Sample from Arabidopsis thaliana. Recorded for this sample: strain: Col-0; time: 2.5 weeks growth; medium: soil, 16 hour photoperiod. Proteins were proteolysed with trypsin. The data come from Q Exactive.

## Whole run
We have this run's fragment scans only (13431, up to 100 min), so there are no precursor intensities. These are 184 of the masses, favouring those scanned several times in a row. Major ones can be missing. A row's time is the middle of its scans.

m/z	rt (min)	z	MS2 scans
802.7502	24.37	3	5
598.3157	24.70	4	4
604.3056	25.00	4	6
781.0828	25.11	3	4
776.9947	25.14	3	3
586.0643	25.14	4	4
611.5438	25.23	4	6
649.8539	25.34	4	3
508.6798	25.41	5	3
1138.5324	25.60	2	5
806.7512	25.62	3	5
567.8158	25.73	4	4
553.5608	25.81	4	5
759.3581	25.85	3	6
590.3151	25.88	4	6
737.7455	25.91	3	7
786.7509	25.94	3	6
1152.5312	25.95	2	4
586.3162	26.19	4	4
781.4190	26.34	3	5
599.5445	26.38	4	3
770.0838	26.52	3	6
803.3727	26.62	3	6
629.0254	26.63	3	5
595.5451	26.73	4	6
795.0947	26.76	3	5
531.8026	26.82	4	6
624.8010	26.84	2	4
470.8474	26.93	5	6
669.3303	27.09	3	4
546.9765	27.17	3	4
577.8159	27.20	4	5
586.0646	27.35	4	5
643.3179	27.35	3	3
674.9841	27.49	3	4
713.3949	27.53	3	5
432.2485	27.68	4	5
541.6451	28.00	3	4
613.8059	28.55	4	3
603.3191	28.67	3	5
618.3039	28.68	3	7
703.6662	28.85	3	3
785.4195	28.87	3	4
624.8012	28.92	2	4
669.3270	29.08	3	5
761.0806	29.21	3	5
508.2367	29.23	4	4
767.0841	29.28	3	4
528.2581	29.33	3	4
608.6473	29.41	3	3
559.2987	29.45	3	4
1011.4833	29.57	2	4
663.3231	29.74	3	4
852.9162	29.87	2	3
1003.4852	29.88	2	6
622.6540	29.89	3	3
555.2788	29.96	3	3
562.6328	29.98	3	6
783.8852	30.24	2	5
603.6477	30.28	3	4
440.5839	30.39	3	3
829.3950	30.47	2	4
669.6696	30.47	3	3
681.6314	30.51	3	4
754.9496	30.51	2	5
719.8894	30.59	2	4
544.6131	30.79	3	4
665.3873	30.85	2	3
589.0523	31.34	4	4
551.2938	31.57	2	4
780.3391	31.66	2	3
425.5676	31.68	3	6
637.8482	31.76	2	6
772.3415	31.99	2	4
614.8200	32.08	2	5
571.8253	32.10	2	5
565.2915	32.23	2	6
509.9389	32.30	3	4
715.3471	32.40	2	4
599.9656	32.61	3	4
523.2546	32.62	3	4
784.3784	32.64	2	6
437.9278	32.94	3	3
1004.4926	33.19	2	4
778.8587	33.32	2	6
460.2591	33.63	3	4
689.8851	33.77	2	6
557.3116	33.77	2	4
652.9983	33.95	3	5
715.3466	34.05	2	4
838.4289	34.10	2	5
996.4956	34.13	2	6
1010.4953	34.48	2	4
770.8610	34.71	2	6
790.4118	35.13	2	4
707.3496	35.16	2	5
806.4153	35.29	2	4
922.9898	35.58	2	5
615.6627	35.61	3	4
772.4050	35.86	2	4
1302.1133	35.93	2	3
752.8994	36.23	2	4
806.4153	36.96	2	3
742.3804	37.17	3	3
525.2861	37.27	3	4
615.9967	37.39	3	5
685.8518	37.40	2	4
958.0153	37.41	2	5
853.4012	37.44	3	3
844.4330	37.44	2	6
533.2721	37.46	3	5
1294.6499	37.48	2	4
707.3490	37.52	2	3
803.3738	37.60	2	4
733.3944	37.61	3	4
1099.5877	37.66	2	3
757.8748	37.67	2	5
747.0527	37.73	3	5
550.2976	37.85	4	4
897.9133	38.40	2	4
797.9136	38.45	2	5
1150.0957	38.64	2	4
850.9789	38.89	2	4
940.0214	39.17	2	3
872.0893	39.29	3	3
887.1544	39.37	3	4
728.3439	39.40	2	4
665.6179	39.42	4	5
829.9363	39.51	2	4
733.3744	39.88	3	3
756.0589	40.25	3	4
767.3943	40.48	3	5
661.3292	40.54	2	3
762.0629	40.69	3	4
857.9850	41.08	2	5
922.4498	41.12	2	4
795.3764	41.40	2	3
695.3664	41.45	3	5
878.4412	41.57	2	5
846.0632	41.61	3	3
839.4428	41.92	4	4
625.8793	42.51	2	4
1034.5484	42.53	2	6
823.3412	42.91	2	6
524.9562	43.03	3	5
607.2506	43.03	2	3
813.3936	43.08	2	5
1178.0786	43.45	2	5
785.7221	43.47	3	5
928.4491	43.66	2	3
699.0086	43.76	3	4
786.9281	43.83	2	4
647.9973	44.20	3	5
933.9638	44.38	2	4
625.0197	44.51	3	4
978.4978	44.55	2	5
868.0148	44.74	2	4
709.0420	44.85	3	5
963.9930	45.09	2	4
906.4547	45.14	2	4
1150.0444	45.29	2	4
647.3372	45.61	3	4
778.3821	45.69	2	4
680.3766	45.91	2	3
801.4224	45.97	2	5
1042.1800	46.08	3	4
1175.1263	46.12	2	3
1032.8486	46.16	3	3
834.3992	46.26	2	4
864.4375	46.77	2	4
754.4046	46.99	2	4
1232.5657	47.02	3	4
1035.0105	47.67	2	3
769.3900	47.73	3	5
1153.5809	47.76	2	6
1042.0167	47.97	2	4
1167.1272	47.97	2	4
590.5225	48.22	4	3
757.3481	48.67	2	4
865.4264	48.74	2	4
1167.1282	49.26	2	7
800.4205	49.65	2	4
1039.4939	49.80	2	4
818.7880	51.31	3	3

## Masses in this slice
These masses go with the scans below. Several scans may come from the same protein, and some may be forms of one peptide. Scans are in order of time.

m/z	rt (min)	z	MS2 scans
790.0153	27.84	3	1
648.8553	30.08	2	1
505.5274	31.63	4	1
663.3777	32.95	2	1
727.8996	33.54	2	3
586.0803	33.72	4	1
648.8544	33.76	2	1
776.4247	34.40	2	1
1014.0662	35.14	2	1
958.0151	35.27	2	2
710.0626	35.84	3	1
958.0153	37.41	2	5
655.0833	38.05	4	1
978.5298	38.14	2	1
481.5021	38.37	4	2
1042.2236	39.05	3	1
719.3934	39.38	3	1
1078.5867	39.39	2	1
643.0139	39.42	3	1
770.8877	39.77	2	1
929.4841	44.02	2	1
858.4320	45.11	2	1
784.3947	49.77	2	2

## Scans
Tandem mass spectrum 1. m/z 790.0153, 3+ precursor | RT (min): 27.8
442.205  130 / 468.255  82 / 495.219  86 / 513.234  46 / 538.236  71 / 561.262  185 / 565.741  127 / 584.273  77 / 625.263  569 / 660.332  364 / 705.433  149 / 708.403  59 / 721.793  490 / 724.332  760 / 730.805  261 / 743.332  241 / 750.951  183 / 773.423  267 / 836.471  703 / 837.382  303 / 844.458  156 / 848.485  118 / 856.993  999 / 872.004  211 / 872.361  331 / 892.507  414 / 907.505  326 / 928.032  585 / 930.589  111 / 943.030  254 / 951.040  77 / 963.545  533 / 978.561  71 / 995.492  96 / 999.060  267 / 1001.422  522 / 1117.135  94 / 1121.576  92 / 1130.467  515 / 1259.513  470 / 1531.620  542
Match: RVNDEEEEEENSAIVSTDM(ox)R
Reliability: very high, 99%
Source protein: Zinc finger matrin-type protein (AXX17_At5g39770, A0A178UKQ1)
Peak labels:
m/z 724.332: y6
m/z 625.263: y5
m/z 1531.620: b13
m/z 1001.422: b8
m/z 1130.467: b9
m/z 721.793: b12-H2O(2+)
m/z 1259.513: b10
m/z 660.332: y6-CH4SO
m/z 872.361: b7
m/z 773.423: y7-CH4SO
m/z 730.805: b12(2+)
m/z 743.332: b6
m/z 561.262: y5-CH4SO
m/z 844.458: y8-CH4SO
m/z 565.741: b9(2+)
m/z 995.492: y9
m/z 538.236: y4

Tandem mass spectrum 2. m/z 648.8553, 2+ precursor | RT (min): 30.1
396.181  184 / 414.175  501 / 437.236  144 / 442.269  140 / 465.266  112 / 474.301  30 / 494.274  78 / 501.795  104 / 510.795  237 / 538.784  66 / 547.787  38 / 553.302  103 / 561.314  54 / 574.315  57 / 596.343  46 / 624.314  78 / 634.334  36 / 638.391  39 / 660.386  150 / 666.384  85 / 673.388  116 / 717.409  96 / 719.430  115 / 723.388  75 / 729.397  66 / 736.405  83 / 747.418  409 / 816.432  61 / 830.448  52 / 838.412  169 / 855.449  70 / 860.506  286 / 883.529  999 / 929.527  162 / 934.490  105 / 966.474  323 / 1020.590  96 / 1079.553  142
Match: M(diox)IHPIVDQLAK
Reliability: moderate, 80%
Source protein: Thioredoxin M4, chloroplastic (At3g15360, Q9SEU6), if the peptide is right
Peak labels:
m/z 883.529: y8
m/z 414.175: b3
m/z 966.474: b8
m/z 510.795: y9(2+)
m/z 838.412: b7
m/z 1079.553: b9
m/z 442.269: y8(2+)
m/z 673.388: y6
m/z 501.795: y9-H2O(2+)
m/z 553.302: int(PIVDQ)
m/z 1020.590: y9
m/z 666.384: int(PIVDQL)
m/z 624.314: b5
m/z 723.388: b6
m/z 574.315: y5

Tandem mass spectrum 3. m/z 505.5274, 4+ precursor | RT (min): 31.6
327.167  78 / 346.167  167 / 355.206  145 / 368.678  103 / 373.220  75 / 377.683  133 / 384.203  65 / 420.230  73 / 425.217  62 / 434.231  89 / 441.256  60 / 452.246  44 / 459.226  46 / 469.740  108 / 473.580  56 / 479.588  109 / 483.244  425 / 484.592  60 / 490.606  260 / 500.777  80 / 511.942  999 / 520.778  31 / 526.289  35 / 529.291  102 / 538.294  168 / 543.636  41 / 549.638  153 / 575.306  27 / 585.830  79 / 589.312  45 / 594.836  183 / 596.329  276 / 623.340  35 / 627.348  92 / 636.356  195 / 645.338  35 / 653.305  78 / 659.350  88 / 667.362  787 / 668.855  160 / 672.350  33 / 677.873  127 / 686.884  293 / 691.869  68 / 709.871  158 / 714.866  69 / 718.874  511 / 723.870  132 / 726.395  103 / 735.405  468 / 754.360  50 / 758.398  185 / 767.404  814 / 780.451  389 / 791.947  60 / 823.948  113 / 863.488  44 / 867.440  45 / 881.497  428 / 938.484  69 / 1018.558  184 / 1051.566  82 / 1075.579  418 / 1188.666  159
Match: ASTIIPTM(ox)IGHTIAIHNGR
Reliability: very high, 99%
Source protein: Small ribosomal subunit protein uS19c (rps19, P56808)
Peak labels:
m/z 511.942: y14(3+)
m/z 767.404: y14(2+)
m/z 667.362: y6
m/z 718.874: y13(2+)
m/z 735.405: y14-CH4SO(2+)
m/z 881.497: y8
m/z 483.244: y4
m/z 1075.579: y10
m/z 780.451: y7
m/z 686.884: y13-CH4SO(2+)
m/z 596.329: y5
m/z 758.398: y14-H2O(2+)
m/z 1018.558: y9
m/z 594.836: y11(2+)
m/z 538.294: y10(2+)
m/z 1188.666: y11
m/z 709.871: y13-H2O(2+)
m/z 549.638: y15(3+)
m/z 823.948: y15(2+)
m/z 479.588: y13(3+)
m/z 529.291: y10-H2O(2+)
m/z 659.350: y12-H2O(2+)
m/z 500.777: y9-H2O(2+)
m/z 585.830: y11-H2O(2+)
m/z 791.947: y15-CH4SO(2+)
m/z 441.256: y8(2+)
m/z 459.226: int(IPTM(ox))
m/z 863.488: y8-H2O

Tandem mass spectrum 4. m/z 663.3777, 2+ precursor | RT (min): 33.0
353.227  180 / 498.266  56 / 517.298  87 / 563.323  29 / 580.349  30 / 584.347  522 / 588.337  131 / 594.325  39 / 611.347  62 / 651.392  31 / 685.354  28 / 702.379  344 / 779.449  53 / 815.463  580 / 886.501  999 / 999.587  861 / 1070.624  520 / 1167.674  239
Match: SAPALALNAQIEK
Reliability: very high, 99%
Source protein: Photosystem I reaction center subunit III, chloroplastic (PSAF, Q9SHE8)
Peak labels:
m/z 886.501: y8
m/z 999.587: y9
m/z 815.463: y7
m/z 584.347: y11(2+)
m/z 1070.624: y10
m/z 702.379: y6
m/z 1167.674: y11
m/z 588.337: y5
m/z 517.298: y4
m/z 611.347: y12-NH3(2+)
m/z 580.349: int(PALALN)
m/z 685.354: y6-NH3

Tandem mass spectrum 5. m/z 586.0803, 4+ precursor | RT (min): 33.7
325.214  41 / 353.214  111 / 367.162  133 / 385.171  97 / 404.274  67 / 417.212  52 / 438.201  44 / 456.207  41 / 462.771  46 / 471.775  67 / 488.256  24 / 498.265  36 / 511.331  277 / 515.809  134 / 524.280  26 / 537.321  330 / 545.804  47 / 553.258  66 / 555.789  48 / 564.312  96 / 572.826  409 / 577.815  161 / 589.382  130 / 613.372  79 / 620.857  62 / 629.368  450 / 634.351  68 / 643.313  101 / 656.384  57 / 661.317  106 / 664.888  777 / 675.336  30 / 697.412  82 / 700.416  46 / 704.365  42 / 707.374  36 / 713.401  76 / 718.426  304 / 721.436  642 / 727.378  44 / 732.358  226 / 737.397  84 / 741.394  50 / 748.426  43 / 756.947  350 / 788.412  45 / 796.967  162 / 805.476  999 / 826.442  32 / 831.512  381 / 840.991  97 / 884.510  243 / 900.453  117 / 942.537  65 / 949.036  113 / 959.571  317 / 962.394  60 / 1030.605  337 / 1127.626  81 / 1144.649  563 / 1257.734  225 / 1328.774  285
Match: LYAPESAPALALNAQIEK(cam)TKR
Reliability: very low, 35%
Other possibilities: LYAPESAPALALNAQIEKTK(cam)R - very low, 35%
These differ only in where the modification sits.
Source protein: Photosystem I reaction center subunit III, chloroplastic (PSAF, Q9SHE8), if the peptide is right
Peak labels, assuming the first:
m/z 805.476: y14(2+)
m/z 664.888: y11(2+)
m/z 721.436: y12(2+)
m/z 1144.649: y9
m/z 629.368: y10(2+)
m/z 572.826: y9(2+)
m/z 831.512: y6
m/z 756.947: y13(2+)
m/z 1030.605: y8
m/z 537.321: y14(3+)
m/z 959.571: y7
m/z 718.426: y5
m/z 1328.774: y11
m/z 884.510: y16(2+)
m/z 732.358: b7
m/z 1257.734: y10
m/z 796.967: y14-NH3(2+)
m/z 515.809: y8(2+)
m/z 589.382: y4
m/z 900.453: b9
m/z 949.036: y17(2+)
m/z 661.317: b6
m/z 643.313: b6-H2O
m/z 385.171: int(APES)
m/z 840.991: y15(2+)
m/z 564.312: y9-NH3(2+)
m/z 1127.626: y9-NH3
m/z 471.775: y7-NH3(2+)
m/z 942.537: y7-NH3
m/z 620.857: y10-NH3(2+)
m/z 656.384: y11-NH3(2+)
m/z 700.416: y5-H2O
m/z 748.426: y13-NH3(2+)
m/z 704.365: a7

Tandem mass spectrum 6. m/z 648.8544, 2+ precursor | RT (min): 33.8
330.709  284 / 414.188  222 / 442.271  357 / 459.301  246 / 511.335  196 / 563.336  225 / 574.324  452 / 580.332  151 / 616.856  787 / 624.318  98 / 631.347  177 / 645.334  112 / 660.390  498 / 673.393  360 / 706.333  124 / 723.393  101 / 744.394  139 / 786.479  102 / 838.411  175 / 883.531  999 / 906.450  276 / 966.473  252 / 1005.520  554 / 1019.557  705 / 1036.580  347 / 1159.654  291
Match: M(ox)IH(ox)PIVDQLAK
Reliability: high, 90%
Source protein: Thioredoxin M4, chloroplastic (At3g15360, Q9SEU6)
Peak labels:
m/z 883.531: y8
m/z 616.856: precursor-CH4SO(2+)
m/z 1019.557: y9-NH3
m/z 574.324: y5
m/z 673.393: y6
m/z 442.271: y8(2+)
m/z 1036.580: y9
m/z 966.473: b8
m/z 459.301: y4
m/z 414.188: b3
m/z 838.411: b7
m/z 786.479: y7
m/z 723.393: b6
m/z 624.318: b5

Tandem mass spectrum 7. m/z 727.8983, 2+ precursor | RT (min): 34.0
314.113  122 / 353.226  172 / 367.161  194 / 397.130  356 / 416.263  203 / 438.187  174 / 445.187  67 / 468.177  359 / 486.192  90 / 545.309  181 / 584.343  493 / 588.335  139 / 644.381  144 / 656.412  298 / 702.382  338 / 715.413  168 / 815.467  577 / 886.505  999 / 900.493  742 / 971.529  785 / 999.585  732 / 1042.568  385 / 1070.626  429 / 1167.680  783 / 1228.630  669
Relative to scan 4, this peptide measures about 129.04 Da heavier. Recurring here: scan 4's y5, y6, y7, y8, y9, y10, y11 and y11(2+).
Match: ESAPALALNAQIEK
Reliability: very high, 99%
Source protein: Photosystem I reaction center subunit III, chloroplastic (PSAF, Q9SHE8)
Peak labels:
m/z 886.505: y8
m/z 1167.680: y11
m/z 999.585: y9
m/z 815.467: y7
m/z 584.343: y11(2+)
m/z 1070.626: y10
m/z 702.382: y6
m/z 367.161: b4-H2O
m/z 588.335: y5

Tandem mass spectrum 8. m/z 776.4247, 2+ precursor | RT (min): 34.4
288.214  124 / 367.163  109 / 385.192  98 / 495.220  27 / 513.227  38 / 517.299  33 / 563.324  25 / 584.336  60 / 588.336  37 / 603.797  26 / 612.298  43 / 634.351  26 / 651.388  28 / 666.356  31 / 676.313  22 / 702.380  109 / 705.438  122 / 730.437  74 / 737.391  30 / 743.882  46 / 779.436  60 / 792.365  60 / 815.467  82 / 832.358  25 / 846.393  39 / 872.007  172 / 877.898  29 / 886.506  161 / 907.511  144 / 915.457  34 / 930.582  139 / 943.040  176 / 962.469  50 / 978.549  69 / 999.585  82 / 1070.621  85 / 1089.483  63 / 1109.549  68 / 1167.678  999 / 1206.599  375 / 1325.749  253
Relative to scan 7, the neutral mass is about 97.05 Da heavier. Shared peaks include scan 7's y5, y6, y7, y8, y9, y10, y11 and y11(2+).
Match: PESAPALALNAQIEK
Reliability: very high, 99%
Source protein: Photosystem I reaction center subunit III, chloroplastic (PSAF, Q9SHE8)
Peak labels:
m/z 1167.678: y11
m/z 1325.749: y13
m/z 886.506: y8
m/z 702.380: y6
m/z 367.163: b4-H2O
m/z 1070.621: y10
m/z 815.467: y7
m/z 999.585: y9
m/z 584.336: y11(2+)
m/z 588.336: y5
m/z 517.299: y4
m/z 666.356: b7
m/z 737.391: b8

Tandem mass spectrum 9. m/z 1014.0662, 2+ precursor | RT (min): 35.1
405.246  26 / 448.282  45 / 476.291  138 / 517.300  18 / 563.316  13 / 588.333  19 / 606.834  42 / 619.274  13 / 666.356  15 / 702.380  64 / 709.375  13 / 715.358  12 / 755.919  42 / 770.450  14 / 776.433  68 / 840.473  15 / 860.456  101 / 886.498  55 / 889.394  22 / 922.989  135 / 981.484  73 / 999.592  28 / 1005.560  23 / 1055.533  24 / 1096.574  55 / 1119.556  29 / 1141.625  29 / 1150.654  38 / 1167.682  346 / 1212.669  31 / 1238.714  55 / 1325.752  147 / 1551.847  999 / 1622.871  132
Relative to scan 8, this peptide measures about 475.28 Da heavier. Shared peaks include that scan's y4, y5, y8, y9 and y11. Moved by the same mass: that scan's b7 to 1141.625 (b11 here), b8 to 1212.669 (b12 here).
Match: KLYAPESAPALALNAQIEK
Reliability: very high, 99%
Source protein: Photosystem I reaction center subunit III, chloroplastic (PSAF, Q9SHE8)
Peak labels:
m/z 1551.847: y15
m/z 1167.682: y11
m/z 1325.752: b13
m/z 476.291: b4
m/z 1622.871: y16
m/z 860.456: b8
m/z 776.433: y15(2+)
m/z 702.380: b6
m/z 1238.714: y12
m/z 886.498: y8
m/z 755.919: b15(2+)
m/z 606.834: b12(2+)
m/z 1150.654: y11-NH3
m/z 1212.669: b12
m/z 1141.625: b11
m/z 999.592: y9
m/z 405.246: b3
m/z 1005.560: precursor-NH3(2+)
m/z 588.333: y5
m/z 517.300: y4

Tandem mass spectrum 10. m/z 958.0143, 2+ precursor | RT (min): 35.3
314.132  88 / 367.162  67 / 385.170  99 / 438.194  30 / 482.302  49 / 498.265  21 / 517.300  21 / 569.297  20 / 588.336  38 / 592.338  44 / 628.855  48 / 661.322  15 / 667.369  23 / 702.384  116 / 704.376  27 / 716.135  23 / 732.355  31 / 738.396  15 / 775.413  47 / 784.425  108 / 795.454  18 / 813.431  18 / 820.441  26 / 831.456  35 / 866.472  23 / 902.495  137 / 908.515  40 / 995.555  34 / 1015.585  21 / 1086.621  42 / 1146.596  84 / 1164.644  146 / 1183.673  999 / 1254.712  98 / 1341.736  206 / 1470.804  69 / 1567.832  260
Match: no peptide assigned

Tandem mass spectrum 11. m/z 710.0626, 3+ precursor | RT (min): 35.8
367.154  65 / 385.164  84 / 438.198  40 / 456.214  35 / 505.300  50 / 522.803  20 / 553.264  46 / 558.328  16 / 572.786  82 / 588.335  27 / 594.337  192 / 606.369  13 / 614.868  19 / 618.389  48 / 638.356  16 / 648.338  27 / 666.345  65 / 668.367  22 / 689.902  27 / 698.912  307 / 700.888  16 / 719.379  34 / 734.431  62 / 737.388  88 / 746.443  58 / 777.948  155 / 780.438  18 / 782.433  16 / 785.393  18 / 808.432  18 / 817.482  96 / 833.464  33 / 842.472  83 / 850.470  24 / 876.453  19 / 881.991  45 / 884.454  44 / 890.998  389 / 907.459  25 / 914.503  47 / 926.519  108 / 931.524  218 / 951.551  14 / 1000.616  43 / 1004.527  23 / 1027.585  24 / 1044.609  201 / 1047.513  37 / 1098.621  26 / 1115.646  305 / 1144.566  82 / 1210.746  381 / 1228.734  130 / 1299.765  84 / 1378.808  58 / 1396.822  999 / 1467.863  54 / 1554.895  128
Match: LYAPESAPALALNAQIEKTK
Reliability: very high, 99%
Source protein: Photosystem I reaction center subunit III, chloroplastic (PSAF, Q9SHE8)
Peak labels:
m/z 1396.822: y13
m/z 890.998: y17(2+)
m/z 698.912: y13(2+)
m/z 1115.646: y10
m/z 931.524: y8
m/z 1044.609: y9
m/z 594.337: y17(3+)
m/z 777.948: y15(2+)
m/z 1228.734: y11
m/z 1554.895: y15
m/z 926.519: y18(2+)
m/z 817.482: y7
m/z 1299.765: y12
m/z 842.472: y16(2+)
m/z 734.431: y14(2+)
m/z 1378.808: y13-H2O
m/z 746.443: y6
m/z 1467.863: y14
m/z 505.300: y4
m/z 618.389: y5
m/z 914.503: y8-NH3
m/z 553.264: int(PESAPA)
m/z 881.991: y17-H2O(2+)
m/z 833.464: y16-H2O(2+)
m/z 689.902: y13-H2O(2+)
m/z 1098.621: y10-NH3
m/z 1027.585: y9-NH3
m/z 522.803: y9(2+)
m/z 614.868: y11(2+)
m/z 558.328: y10(2+)

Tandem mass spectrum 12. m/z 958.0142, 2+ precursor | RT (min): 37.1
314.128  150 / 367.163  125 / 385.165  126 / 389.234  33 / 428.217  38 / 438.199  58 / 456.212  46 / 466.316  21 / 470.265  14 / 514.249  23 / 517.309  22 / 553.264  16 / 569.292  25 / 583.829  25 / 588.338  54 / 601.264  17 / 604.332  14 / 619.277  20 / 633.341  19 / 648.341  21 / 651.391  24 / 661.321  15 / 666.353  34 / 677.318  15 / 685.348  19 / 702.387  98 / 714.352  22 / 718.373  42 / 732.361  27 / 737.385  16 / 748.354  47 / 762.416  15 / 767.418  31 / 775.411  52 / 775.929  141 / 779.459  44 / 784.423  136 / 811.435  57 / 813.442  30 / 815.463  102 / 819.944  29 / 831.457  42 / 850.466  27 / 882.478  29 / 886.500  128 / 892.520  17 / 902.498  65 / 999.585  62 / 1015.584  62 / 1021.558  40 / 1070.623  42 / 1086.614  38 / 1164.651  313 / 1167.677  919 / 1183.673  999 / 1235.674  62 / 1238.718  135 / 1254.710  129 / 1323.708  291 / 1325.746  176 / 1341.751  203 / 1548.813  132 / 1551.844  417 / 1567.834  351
Relative to scan 9, this peptide measures about 112.10 Da lighter. Recurring here: that scan's y5, y8 and y9.
Match: LYAPESAP(ox)ALALNAQIEK
Reliability: low, 55%
Other possibilities: LYAP(ox)ESAPALALNAQIEK - very low, 20%
These differ only in where the modification sits.
Source protein: Photosystem I reaction center subunit III, chloroplastic (PSAF, Q9SHE8), if the peptide is right
Peak labels, assuming the first:
m/z 1183.673: y11
m/z 1567.834: y15
m/z 1341.751: y13
m/z 784.423: y15(2+)
m/z 1254.710: y12
m/z 886.500: y8
m/z 815.463: y7
m/z 702.387: y6
m/z 999.585: y9
m/z 811.435: y16-NH3(2+)
m/z 588.338: y5
m/z 775.411: y15-H2O(2+)
m/z 1070.623: y10
m/z 389.234: y3
m/z 819.944: y16(2+)
m/z 732.361: b7
m/z 583.829: y11-NH3(2+)
m/z 714.352: b7-H2O
m/z 685.348: y6-NH3
m/z 661.321: b6

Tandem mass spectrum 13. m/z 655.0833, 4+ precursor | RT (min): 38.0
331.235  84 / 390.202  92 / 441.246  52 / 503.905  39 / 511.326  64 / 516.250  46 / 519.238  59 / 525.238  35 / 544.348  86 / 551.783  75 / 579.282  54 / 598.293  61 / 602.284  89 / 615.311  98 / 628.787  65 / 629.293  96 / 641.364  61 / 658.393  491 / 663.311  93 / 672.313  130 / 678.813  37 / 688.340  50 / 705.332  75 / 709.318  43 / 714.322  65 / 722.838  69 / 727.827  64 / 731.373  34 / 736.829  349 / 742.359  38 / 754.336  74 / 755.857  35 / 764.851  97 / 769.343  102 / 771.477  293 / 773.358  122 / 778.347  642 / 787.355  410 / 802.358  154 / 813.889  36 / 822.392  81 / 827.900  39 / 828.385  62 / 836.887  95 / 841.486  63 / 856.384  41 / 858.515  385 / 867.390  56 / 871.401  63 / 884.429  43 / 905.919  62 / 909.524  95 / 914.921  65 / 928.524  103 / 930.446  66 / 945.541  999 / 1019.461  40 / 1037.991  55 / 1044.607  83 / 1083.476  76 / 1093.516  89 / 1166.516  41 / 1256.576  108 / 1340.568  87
Match: SKSSPDAEKYYSETVSSLNNVLAK
Reliability: very high, 99%
Source protein: Oxygen-evolving enhancer protein 3-2, chloroplastic (PSBQ2, Q41932)
Peak labels:
m/z 945.541: y9
m/z 778.347: b14-H2O(2+)
m/z 658.393: y6
m/z 787.355: b14(2+)
m/z 858.515: y8
m/z 736.829: b13(2+)
m/z 771.477: y7
m/z 802.358: b8
m/z 672.313: b12(2+)
m/z 1256.576: b11
m/z 928.524: y9-NH3
m/z 629.293: b11(2+) iso1
m/z 836.887: b15(2+)
m/z 663.311: b12-H2O(2+)
m/z 390.202: b4
m/z 1093.516: b10
m/z 602.284: b6
m/z 544.348: y5
m/z 331.235: y3
m/z 1044.607: y10
m/z 930.446: b9
m/z 628.787: b11(2+)
m/z 914.921: b17-H2O(2+)
m/z 727.827: b13-H2O(2+)
m/z 841.486: y8-NH3
m/z 871.401: b16-H2O(2+)
m/z 828.385: b15-NH3(2+)
m/z 641.364: y6-NH3
m/z 441.246: int(LNNV)
m/z 525.238: b14(3+)

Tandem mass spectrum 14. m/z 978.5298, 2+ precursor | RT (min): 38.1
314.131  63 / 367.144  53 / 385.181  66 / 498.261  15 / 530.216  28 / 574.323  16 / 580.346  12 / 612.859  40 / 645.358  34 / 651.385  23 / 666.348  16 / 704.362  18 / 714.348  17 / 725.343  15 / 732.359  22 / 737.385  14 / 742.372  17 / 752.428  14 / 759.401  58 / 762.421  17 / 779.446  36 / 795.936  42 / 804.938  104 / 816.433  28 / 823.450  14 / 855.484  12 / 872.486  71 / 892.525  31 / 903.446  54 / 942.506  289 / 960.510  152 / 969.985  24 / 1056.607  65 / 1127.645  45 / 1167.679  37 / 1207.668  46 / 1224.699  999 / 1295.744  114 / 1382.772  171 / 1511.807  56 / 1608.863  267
Match: LYAPESAPALALNAQIE(cam)K
Reliability: low, 50%
Other possibilities: LYAPESAPALALNAQIEK(cam) - very low, 25%
These differ only in where the modification sits.
Source protein: Photosystem I reaction center subunit III, chloroplastic (PSAF, Q9SHE8), if the peptide is right
Peak labels, assuming the first:
m/z 1224.699: y11
m/z 1608.863: y15
m/z 1382.772: y13
m/z 1295.744: y12
m/z 804.938: y15(2+)
m/z 872.486: y7
m/z 1056.607: y9
m/z 759.401: y6
m/z 1511.807: y14
m/z 1207.668: y11-NH3
m/z 1127.645: y10
m/z 795.936: y15-H2O(2+)
m/z 612.859: y11(2+)
m/z 645.358: y5
m/z 732.359: b7
m/z 704.362: a7
m/z 714.348: b7-H2O
m/z 742.372: y6-NH3
m/z 574.323: y4
m/z 580.346: int(PALALN)

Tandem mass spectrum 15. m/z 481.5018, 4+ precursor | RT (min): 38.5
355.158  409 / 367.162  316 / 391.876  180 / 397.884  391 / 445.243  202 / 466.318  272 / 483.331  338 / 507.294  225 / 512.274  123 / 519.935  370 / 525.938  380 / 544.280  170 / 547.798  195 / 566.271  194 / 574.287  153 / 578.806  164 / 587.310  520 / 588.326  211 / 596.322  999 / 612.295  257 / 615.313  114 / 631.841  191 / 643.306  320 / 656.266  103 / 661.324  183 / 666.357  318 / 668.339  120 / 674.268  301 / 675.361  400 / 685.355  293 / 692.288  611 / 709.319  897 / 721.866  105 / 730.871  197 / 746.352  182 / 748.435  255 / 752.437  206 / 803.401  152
Match: LYAPESAPALALNAQIEK, carrying an aluminium ion in place of three protons (+23.958 Da) at an undetermined site
Reliability: low, 40%
Source protein: Photosystem I reaction center subunit III, chloroplastic (PSAF, Q9SHE8), if the peptide is right
Peak labels:
m/z 596.322: y11(2+)
m/z 709.319: y6-NH3
m/z 587.310: y11-H2O(2+)
m/z 355.158: y6-NH3(2+)
m/z 675.361: y13(2+)
m/z 643.306: b6-H2O
m/z 666.357: y13-H2O(2+)
m/z 612.295: y5
m/z 445.243: b4
m/z 730.871: y14-H2O(2+)
m/z 547.798: y10(2+)
m/z 631.841: y12(2+)
m/z 661.324: b6
m/z 574.287: b5
m/z 512.274: y9(2+)

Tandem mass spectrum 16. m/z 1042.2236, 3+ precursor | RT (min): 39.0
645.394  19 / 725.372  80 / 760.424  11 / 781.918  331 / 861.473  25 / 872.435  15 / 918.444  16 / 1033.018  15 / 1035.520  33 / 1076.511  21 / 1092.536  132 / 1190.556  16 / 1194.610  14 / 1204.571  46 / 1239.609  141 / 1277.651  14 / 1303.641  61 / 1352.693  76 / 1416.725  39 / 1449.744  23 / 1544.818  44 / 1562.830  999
Match: AAEVILLGFWPSMFGMRTMIALEEKGVK
Reliability: low, 60%
Source protein: Glutathione S-transferase U21 (GSTU21, F4IA73), if the peptide is right
Peak labels:
m/z 1562.830: b14
m/z 781.918: y14(2+)
m/z 1544.818: b14-H2O

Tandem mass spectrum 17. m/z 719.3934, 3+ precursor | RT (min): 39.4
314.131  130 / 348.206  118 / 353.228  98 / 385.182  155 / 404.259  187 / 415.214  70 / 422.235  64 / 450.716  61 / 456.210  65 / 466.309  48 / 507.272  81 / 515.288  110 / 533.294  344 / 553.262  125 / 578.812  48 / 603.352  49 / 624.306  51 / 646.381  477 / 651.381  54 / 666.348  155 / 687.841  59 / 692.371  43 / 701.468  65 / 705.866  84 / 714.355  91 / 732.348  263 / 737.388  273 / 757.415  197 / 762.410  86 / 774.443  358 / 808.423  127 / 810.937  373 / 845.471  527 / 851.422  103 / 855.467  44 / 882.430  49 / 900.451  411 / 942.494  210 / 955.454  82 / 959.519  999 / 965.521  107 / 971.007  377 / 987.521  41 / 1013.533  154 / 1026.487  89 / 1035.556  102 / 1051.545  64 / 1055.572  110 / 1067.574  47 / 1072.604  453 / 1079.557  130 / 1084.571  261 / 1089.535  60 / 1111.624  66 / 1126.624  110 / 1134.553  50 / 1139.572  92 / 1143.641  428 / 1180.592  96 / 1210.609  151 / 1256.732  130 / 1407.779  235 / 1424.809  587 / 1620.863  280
Match: LYAPESAPALALNAQIEK(fo)TK
Reliability: low, 40%
Source protein: Photosystem I reaction center subunit III, chloroplastic (PSAF, Q9SHE8), if the peptide is right
Peak labels:
m/z 959.519: y8
m/z 1424.809: y13
m/z 845.471: y7
m/z 646.381: y5
m/z 1072.604: y9
m/z 1143.641: y10
m/z 900.451: b9
m/z 774.443: y6
m/z 533.294: y4
m/z 1084.571: b11
m/z 1407.779: y13-NH3
m/z 942.494: y8-NH3
m/z 757.415: y6-NH3
m/z 1013.533: b10
m/z 1256.732: y11
m/z 553.262: int(PESAPA)
m/z 1055.572: y9-NH3
m/z 515.288: y4-H2O
m/z 1126.624: y10-NH3
m/z 714.355: b7-H2O
m/z 882.430: b9-H2O

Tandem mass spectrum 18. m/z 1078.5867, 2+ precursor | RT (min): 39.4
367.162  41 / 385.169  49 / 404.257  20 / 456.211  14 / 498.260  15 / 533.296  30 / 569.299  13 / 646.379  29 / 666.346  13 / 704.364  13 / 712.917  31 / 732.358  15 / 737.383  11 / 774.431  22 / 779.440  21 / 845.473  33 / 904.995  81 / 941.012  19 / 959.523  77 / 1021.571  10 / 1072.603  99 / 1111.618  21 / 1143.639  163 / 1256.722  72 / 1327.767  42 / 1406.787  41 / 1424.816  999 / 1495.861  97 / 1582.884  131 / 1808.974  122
Relative to scan 11, this peptide measures about 27.99 Da heavier. Moved by the same mass: scan 11's y4 to 533.296, y5 to 646.379, y6 to 774.431, y7 to 845.473, y8 to 959.523.
Match: LYAPESAPALALNAQIEK(fo)TK
Reliability: moderate, 70%
Other possibilities: LYAPESAPALALNAQIEKT(fo)K - very low, 20%
These differ only in where the modification sits.
Source protein: Photosystem I reaction center subunit III, chloroplastic (PSAF, Q9SHE8)
Peak labels, assuming the first:
m/z 1424.816: y13
m/z 1143.639: y10
m/z 1582.884: y15
m/z 1808.974: y17
m/z 1072.603: y9
m/z 1495.861: y14
m/z 904.995: y17(2+)
m/z 959.523: y8
m/z 1256.722: y11
m/z 1327.767: y12
m/z 1406.787: y13-H2O
m/z 845.473: y7
m/z 712.917: y13(2+)
m/z 533.296: y4
m/z 646.379: y5
m/z 774.431: y6
m/z 404.257: y3
m/z 732.358: b7
m/z 704.364: a7

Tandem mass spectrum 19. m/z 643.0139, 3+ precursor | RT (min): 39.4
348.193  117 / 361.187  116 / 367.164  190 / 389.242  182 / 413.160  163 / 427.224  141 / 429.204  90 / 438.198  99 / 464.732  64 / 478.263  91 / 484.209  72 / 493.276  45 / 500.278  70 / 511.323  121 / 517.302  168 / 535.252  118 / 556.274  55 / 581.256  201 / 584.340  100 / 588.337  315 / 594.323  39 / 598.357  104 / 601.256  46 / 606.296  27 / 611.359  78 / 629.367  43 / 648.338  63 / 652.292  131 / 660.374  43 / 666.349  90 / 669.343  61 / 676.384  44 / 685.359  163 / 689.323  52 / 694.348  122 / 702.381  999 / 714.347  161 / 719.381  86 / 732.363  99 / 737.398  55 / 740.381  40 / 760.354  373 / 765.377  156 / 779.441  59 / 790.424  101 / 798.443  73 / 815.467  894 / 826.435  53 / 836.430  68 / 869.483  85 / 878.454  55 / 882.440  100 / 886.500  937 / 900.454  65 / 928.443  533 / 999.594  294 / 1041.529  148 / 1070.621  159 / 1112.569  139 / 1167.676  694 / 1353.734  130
Compared with scan 9, this peptide measures about 100.10 Da lighter. Recurring here: that scan's y4, y5, y8, y9 and y11. Shifted by that mass: scan 9's b8 to 760.354 (b7 here), b11 to 1041.529 (b10 here), b12 to 1112.569 (b11 here).
Match: LYAPES(fo)APALALNAQIEK
Reliability: high, 90%
Source protein: Photosystem I reaction center subunit III, chloroplastic (PSAF, Q9SHE8)
Peak labels:
m/z 702.381: y6
m/z 886.500: y8
m/z 815.467: y7
m/z 1167.676: y11
m/z 928.443: b9
m/z 760.354: b7
m/z 588.337: y5
m/z 999.594: y9
m/z 581.256: int(PES(fo)APA)
m/z 389.242: y3
m/z 517.302: y4
m/z 685.359: y6-NH3
m/z 1070.621: y10
m/z 1041.529: b10
m/z 1112.569: b11
m/z 1353.734: y13
m/z 348.193: b3
m/z 790.424: y15(2+)
m/z 584.340: y11(2+)
m/z 732.363: a7
m/z 869.483: y8-NH3
m/z 798.443: y7-NH3
m/z 500.278: y4-NH3
m/z 900.454: a9
m/z 556.274: b5-H2O
m/z 689.323: b6

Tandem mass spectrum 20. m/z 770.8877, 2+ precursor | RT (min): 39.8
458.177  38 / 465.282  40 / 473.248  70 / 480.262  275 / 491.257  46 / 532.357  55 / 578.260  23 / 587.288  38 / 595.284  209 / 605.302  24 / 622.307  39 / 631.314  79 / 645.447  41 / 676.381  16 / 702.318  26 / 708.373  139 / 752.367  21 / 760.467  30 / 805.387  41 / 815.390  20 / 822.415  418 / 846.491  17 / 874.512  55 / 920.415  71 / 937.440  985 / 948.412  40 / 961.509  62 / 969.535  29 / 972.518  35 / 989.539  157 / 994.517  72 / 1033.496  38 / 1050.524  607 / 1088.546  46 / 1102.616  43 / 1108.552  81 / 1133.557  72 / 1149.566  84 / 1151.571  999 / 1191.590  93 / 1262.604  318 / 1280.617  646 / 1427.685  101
Match: LFQ(deam)TIDNLDYAAR
Reliability: very high, 99%
Source protein: Oxygen-evolving enhancer protein 3-2, chloroplastic (PSBQ2, Q41932)
Peak labels:
m/z 1151.571: y10
m/z 937.440: y8
m/z 1280.617: y11
m/z 1050.524: y9
m/z 822.415: y7
m/z 1262.604: y11-H2O
m/z 480.262: y4
m/z 595.284: y5
m/z 708.373: y6
m/z 1427.685: y12
m/z 1133.557: y10-H2O
m/z 920.415: y8-NH3
m/z 473.248: b4-H2O
m/z 491.257: b4
m/z 805.387: y7-NH3
m/z 1033.496: y9-NH3
m/z 578.260: y5-NH3
m/z 815.390: b7-H2O

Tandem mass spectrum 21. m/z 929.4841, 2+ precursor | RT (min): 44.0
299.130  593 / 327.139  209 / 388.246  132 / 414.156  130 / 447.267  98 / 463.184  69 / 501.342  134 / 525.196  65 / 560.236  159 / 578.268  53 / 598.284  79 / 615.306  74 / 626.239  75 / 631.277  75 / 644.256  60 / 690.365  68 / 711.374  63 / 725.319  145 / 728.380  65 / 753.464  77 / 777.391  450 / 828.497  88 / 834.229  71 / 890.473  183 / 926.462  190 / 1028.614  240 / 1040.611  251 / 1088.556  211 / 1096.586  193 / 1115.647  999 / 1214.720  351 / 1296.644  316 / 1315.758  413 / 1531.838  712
Match: YYSETVSSLNNVLAKLG
Reliability: high, 90%
Source protein: Oxygen-evolving enhancer protein 3-2, chloroplastic (PSBQ2, Q41932)
Peak labels:
m/z 1115.647: y11
m/z 1531.838: y15
m/z 1315.758: y13
m/z 1214.720: y12
m/z 1028.614: y10
m/z 327.139: b2
m/z 725.319: b6-H2O
m/z 501.342: y5
m/z 828.497: y8
m/z 525.196: b4-H2O
m/z 644.256: b5
Likely also present: APDFEAEAVFDQEFIK [z=2] - b5 560.236, b6 631.277, y7 926.462, y11 1296.644

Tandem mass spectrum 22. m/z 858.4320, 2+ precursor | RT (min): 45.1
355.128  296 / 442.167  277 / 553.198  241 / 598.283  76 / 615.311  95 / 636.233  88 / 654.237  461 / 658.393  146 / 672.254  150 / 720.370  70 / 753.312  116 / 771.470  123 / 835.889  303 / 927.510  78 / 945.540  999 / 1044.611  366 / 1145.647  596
Against scan 13, the neutral mass is about 901.45 Da lighter. Shared peaks include that scan's y6, y7, y9 and y10. Moved by the same mass: that scan's b11 to 355.128 (b2 here).
Match: (fo)-YYSETVSSLNNVLAK
Reliability: high, 85%
Source protein: Oxygen-evolving enhancer protein 3-2, chloroplastic (PSBQ2, Q41932)
Peak labels:
m/z 945.540: y9
m/z 1145.647: y11
m/z 654.237: b5-H2O
m/z 1044.611: y10
m/z 355.128: b2
m/z 442.167: b3
m/z 553.198: b4-H2O
m/z 672.254: b5
m/z 658.393: y6
m/z 771.470: y7
m/z 753.312: b6-H2O
m/z 927.510: y9-H2O

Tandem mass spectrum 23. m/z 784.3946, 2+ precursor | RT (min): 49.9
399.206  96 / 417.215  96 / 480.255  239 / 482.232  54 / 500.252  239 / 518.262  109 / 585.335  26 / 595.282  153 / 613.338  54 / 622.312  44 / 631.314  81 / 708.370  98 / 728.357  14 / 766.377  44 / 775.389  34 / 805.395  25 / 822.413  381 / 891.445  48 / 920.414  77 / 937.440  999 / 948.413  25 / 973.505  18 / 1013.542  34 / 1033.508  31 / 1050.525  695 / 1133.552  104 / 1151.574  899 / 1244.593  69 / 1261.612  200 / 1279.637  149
Against scan 20, this peptide measures about 27.01 Da heavier. Shared peaks include that scan's y4, y5, y6, y7, y8, y9 and y10. Shifted by that mass: that scan's b4 to 518.262.
Match: (fo)-LFQTIDNLDYAAR
Reliability: moderate, 80%
Source protein: Oxygen-evolving enhancer protein 3-2, chloroplastic (PSBQ2, Q41932), if the peptide is right
Peak labels:
m/z 937.440: y8
m/z 1151.574: y10
m/z 1050.525: y9
m/z 822.413: y7
m/z 480.255: y4
m/z 500.252: b4-H2O
m/z 1261.612: y11-H2O
m/z 595.282: y5
m/z 1279.637: y11
m/z 518.262: b4
m/z 1133.552: y10-H2O
m/z 708.370: y6
m/z 399.206: b3-H2O
m/z 417.215: b3
m/z 631.314: y11-H2O(2+)
m/z 920.414: y8-NH3
m/z 613.338: b5-H2O
m/z 775.389: precursor-H2O(2+)
m/z 1033.508: y9-NH3
m/z 973.505: b8
m/z 728.357: b6-H2O

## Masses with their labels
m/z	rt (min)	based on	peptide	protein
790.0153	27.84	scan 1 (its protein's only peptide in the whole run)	RVNDEEEEEENSAIVSTDM(ox)R	Zinc finger matrin-type protein (A0A178UKQ1) (rests on one peptide)
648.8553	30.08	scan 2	M(diox)IHPIVDQLAK (uncertain)	At3g15360, if the peptide is right
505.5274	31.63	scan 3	ASTIIPTM(ox)IGHTIAIHNGR	rps19
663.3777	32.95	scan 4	SAPALALNAQIEK	PSAF
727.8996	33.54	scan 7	ESAPALALNAQIEK	PSAF
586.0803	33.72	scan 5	LYAPESAPALALNAQIEK(cam)TKR (only a guess)	PSAF, if the peptide is right
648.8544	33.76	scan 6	M(ox)IH(ox)PIVDQLAK	At3g15360
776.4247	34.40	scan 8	PESAPALALNAQIEK	PSAF
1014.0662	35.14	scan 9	KLYAPESAPALALNAQIEK	PSAF
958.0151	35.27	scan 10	unknown	-
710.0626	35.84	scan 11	LYAPESAPALALNAQIEKTK	PSAF
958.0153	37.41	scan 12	LYAPESAP(ox)ALALNAQIEK (uncertain)	PSAF, if the peptide is right
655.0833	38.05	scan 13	SKSSPDAEKYYSETVSSLNNVLAK	PSBQ2
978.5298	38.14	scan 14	LYAPESAPALALNAQIE(cam)K (only a guess)	PSAF, if the peptide is right
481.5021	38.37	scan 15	LYAPESAPALALNAQIEK, carrying an aluminium ion in place of three protons (+23.958 Da) at an undetermined site (only a guess)	PSAF, if the peptide is right
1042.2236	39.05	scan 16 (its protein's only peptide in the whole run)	AAEVILLGFWPSMFGMRTMIALEEKGVK (uncertain)	GSTU21, if the peptide is right (rests on one peptide)
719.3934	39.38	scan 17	LYAPESAPALALNAQIEK(fo)TK (only a guess)	PSAF, if the peptide is right
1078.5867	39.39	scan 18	LYAPESAPALALNAQIEK(fo)TK (site uncertain)	PSAF
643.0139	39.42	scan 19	LYAPES(fo)APALALNAQIEK	PSAF
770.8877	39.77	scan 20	LFQ(deam)TIDNLDYAAR	PSBQ2
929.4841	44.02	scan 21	YYSETVSSLNNVLAKLG	PSBQ2
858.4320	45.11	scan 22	(fo)-YYSETVSSLNNVLAK	PSBQ2
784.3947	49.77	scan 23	(fo)-LFQTIDNLDYAAR (uncertain)	PSBQ2, if the peptide is right

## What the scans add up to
- Scans 4, 7, 8, 9, 11, 18 and 19: 6 peptides of Photosystem I reaction center subunit III, chloroplastic (PSAF, Q9SHE8). These scans cover residues 97-117 of its 221 residues. Scans 5, 12, 14, 15 and 17 may belong here too.
- Scans 13, 20, 21 and 22: 4 peptides of Oxygen-evolving enhancer protein 3-2, chloroplastic (PSBQ2, Q41932). These scans cover residues 192-230 of its 230 residues. Scan 23 may belong here too.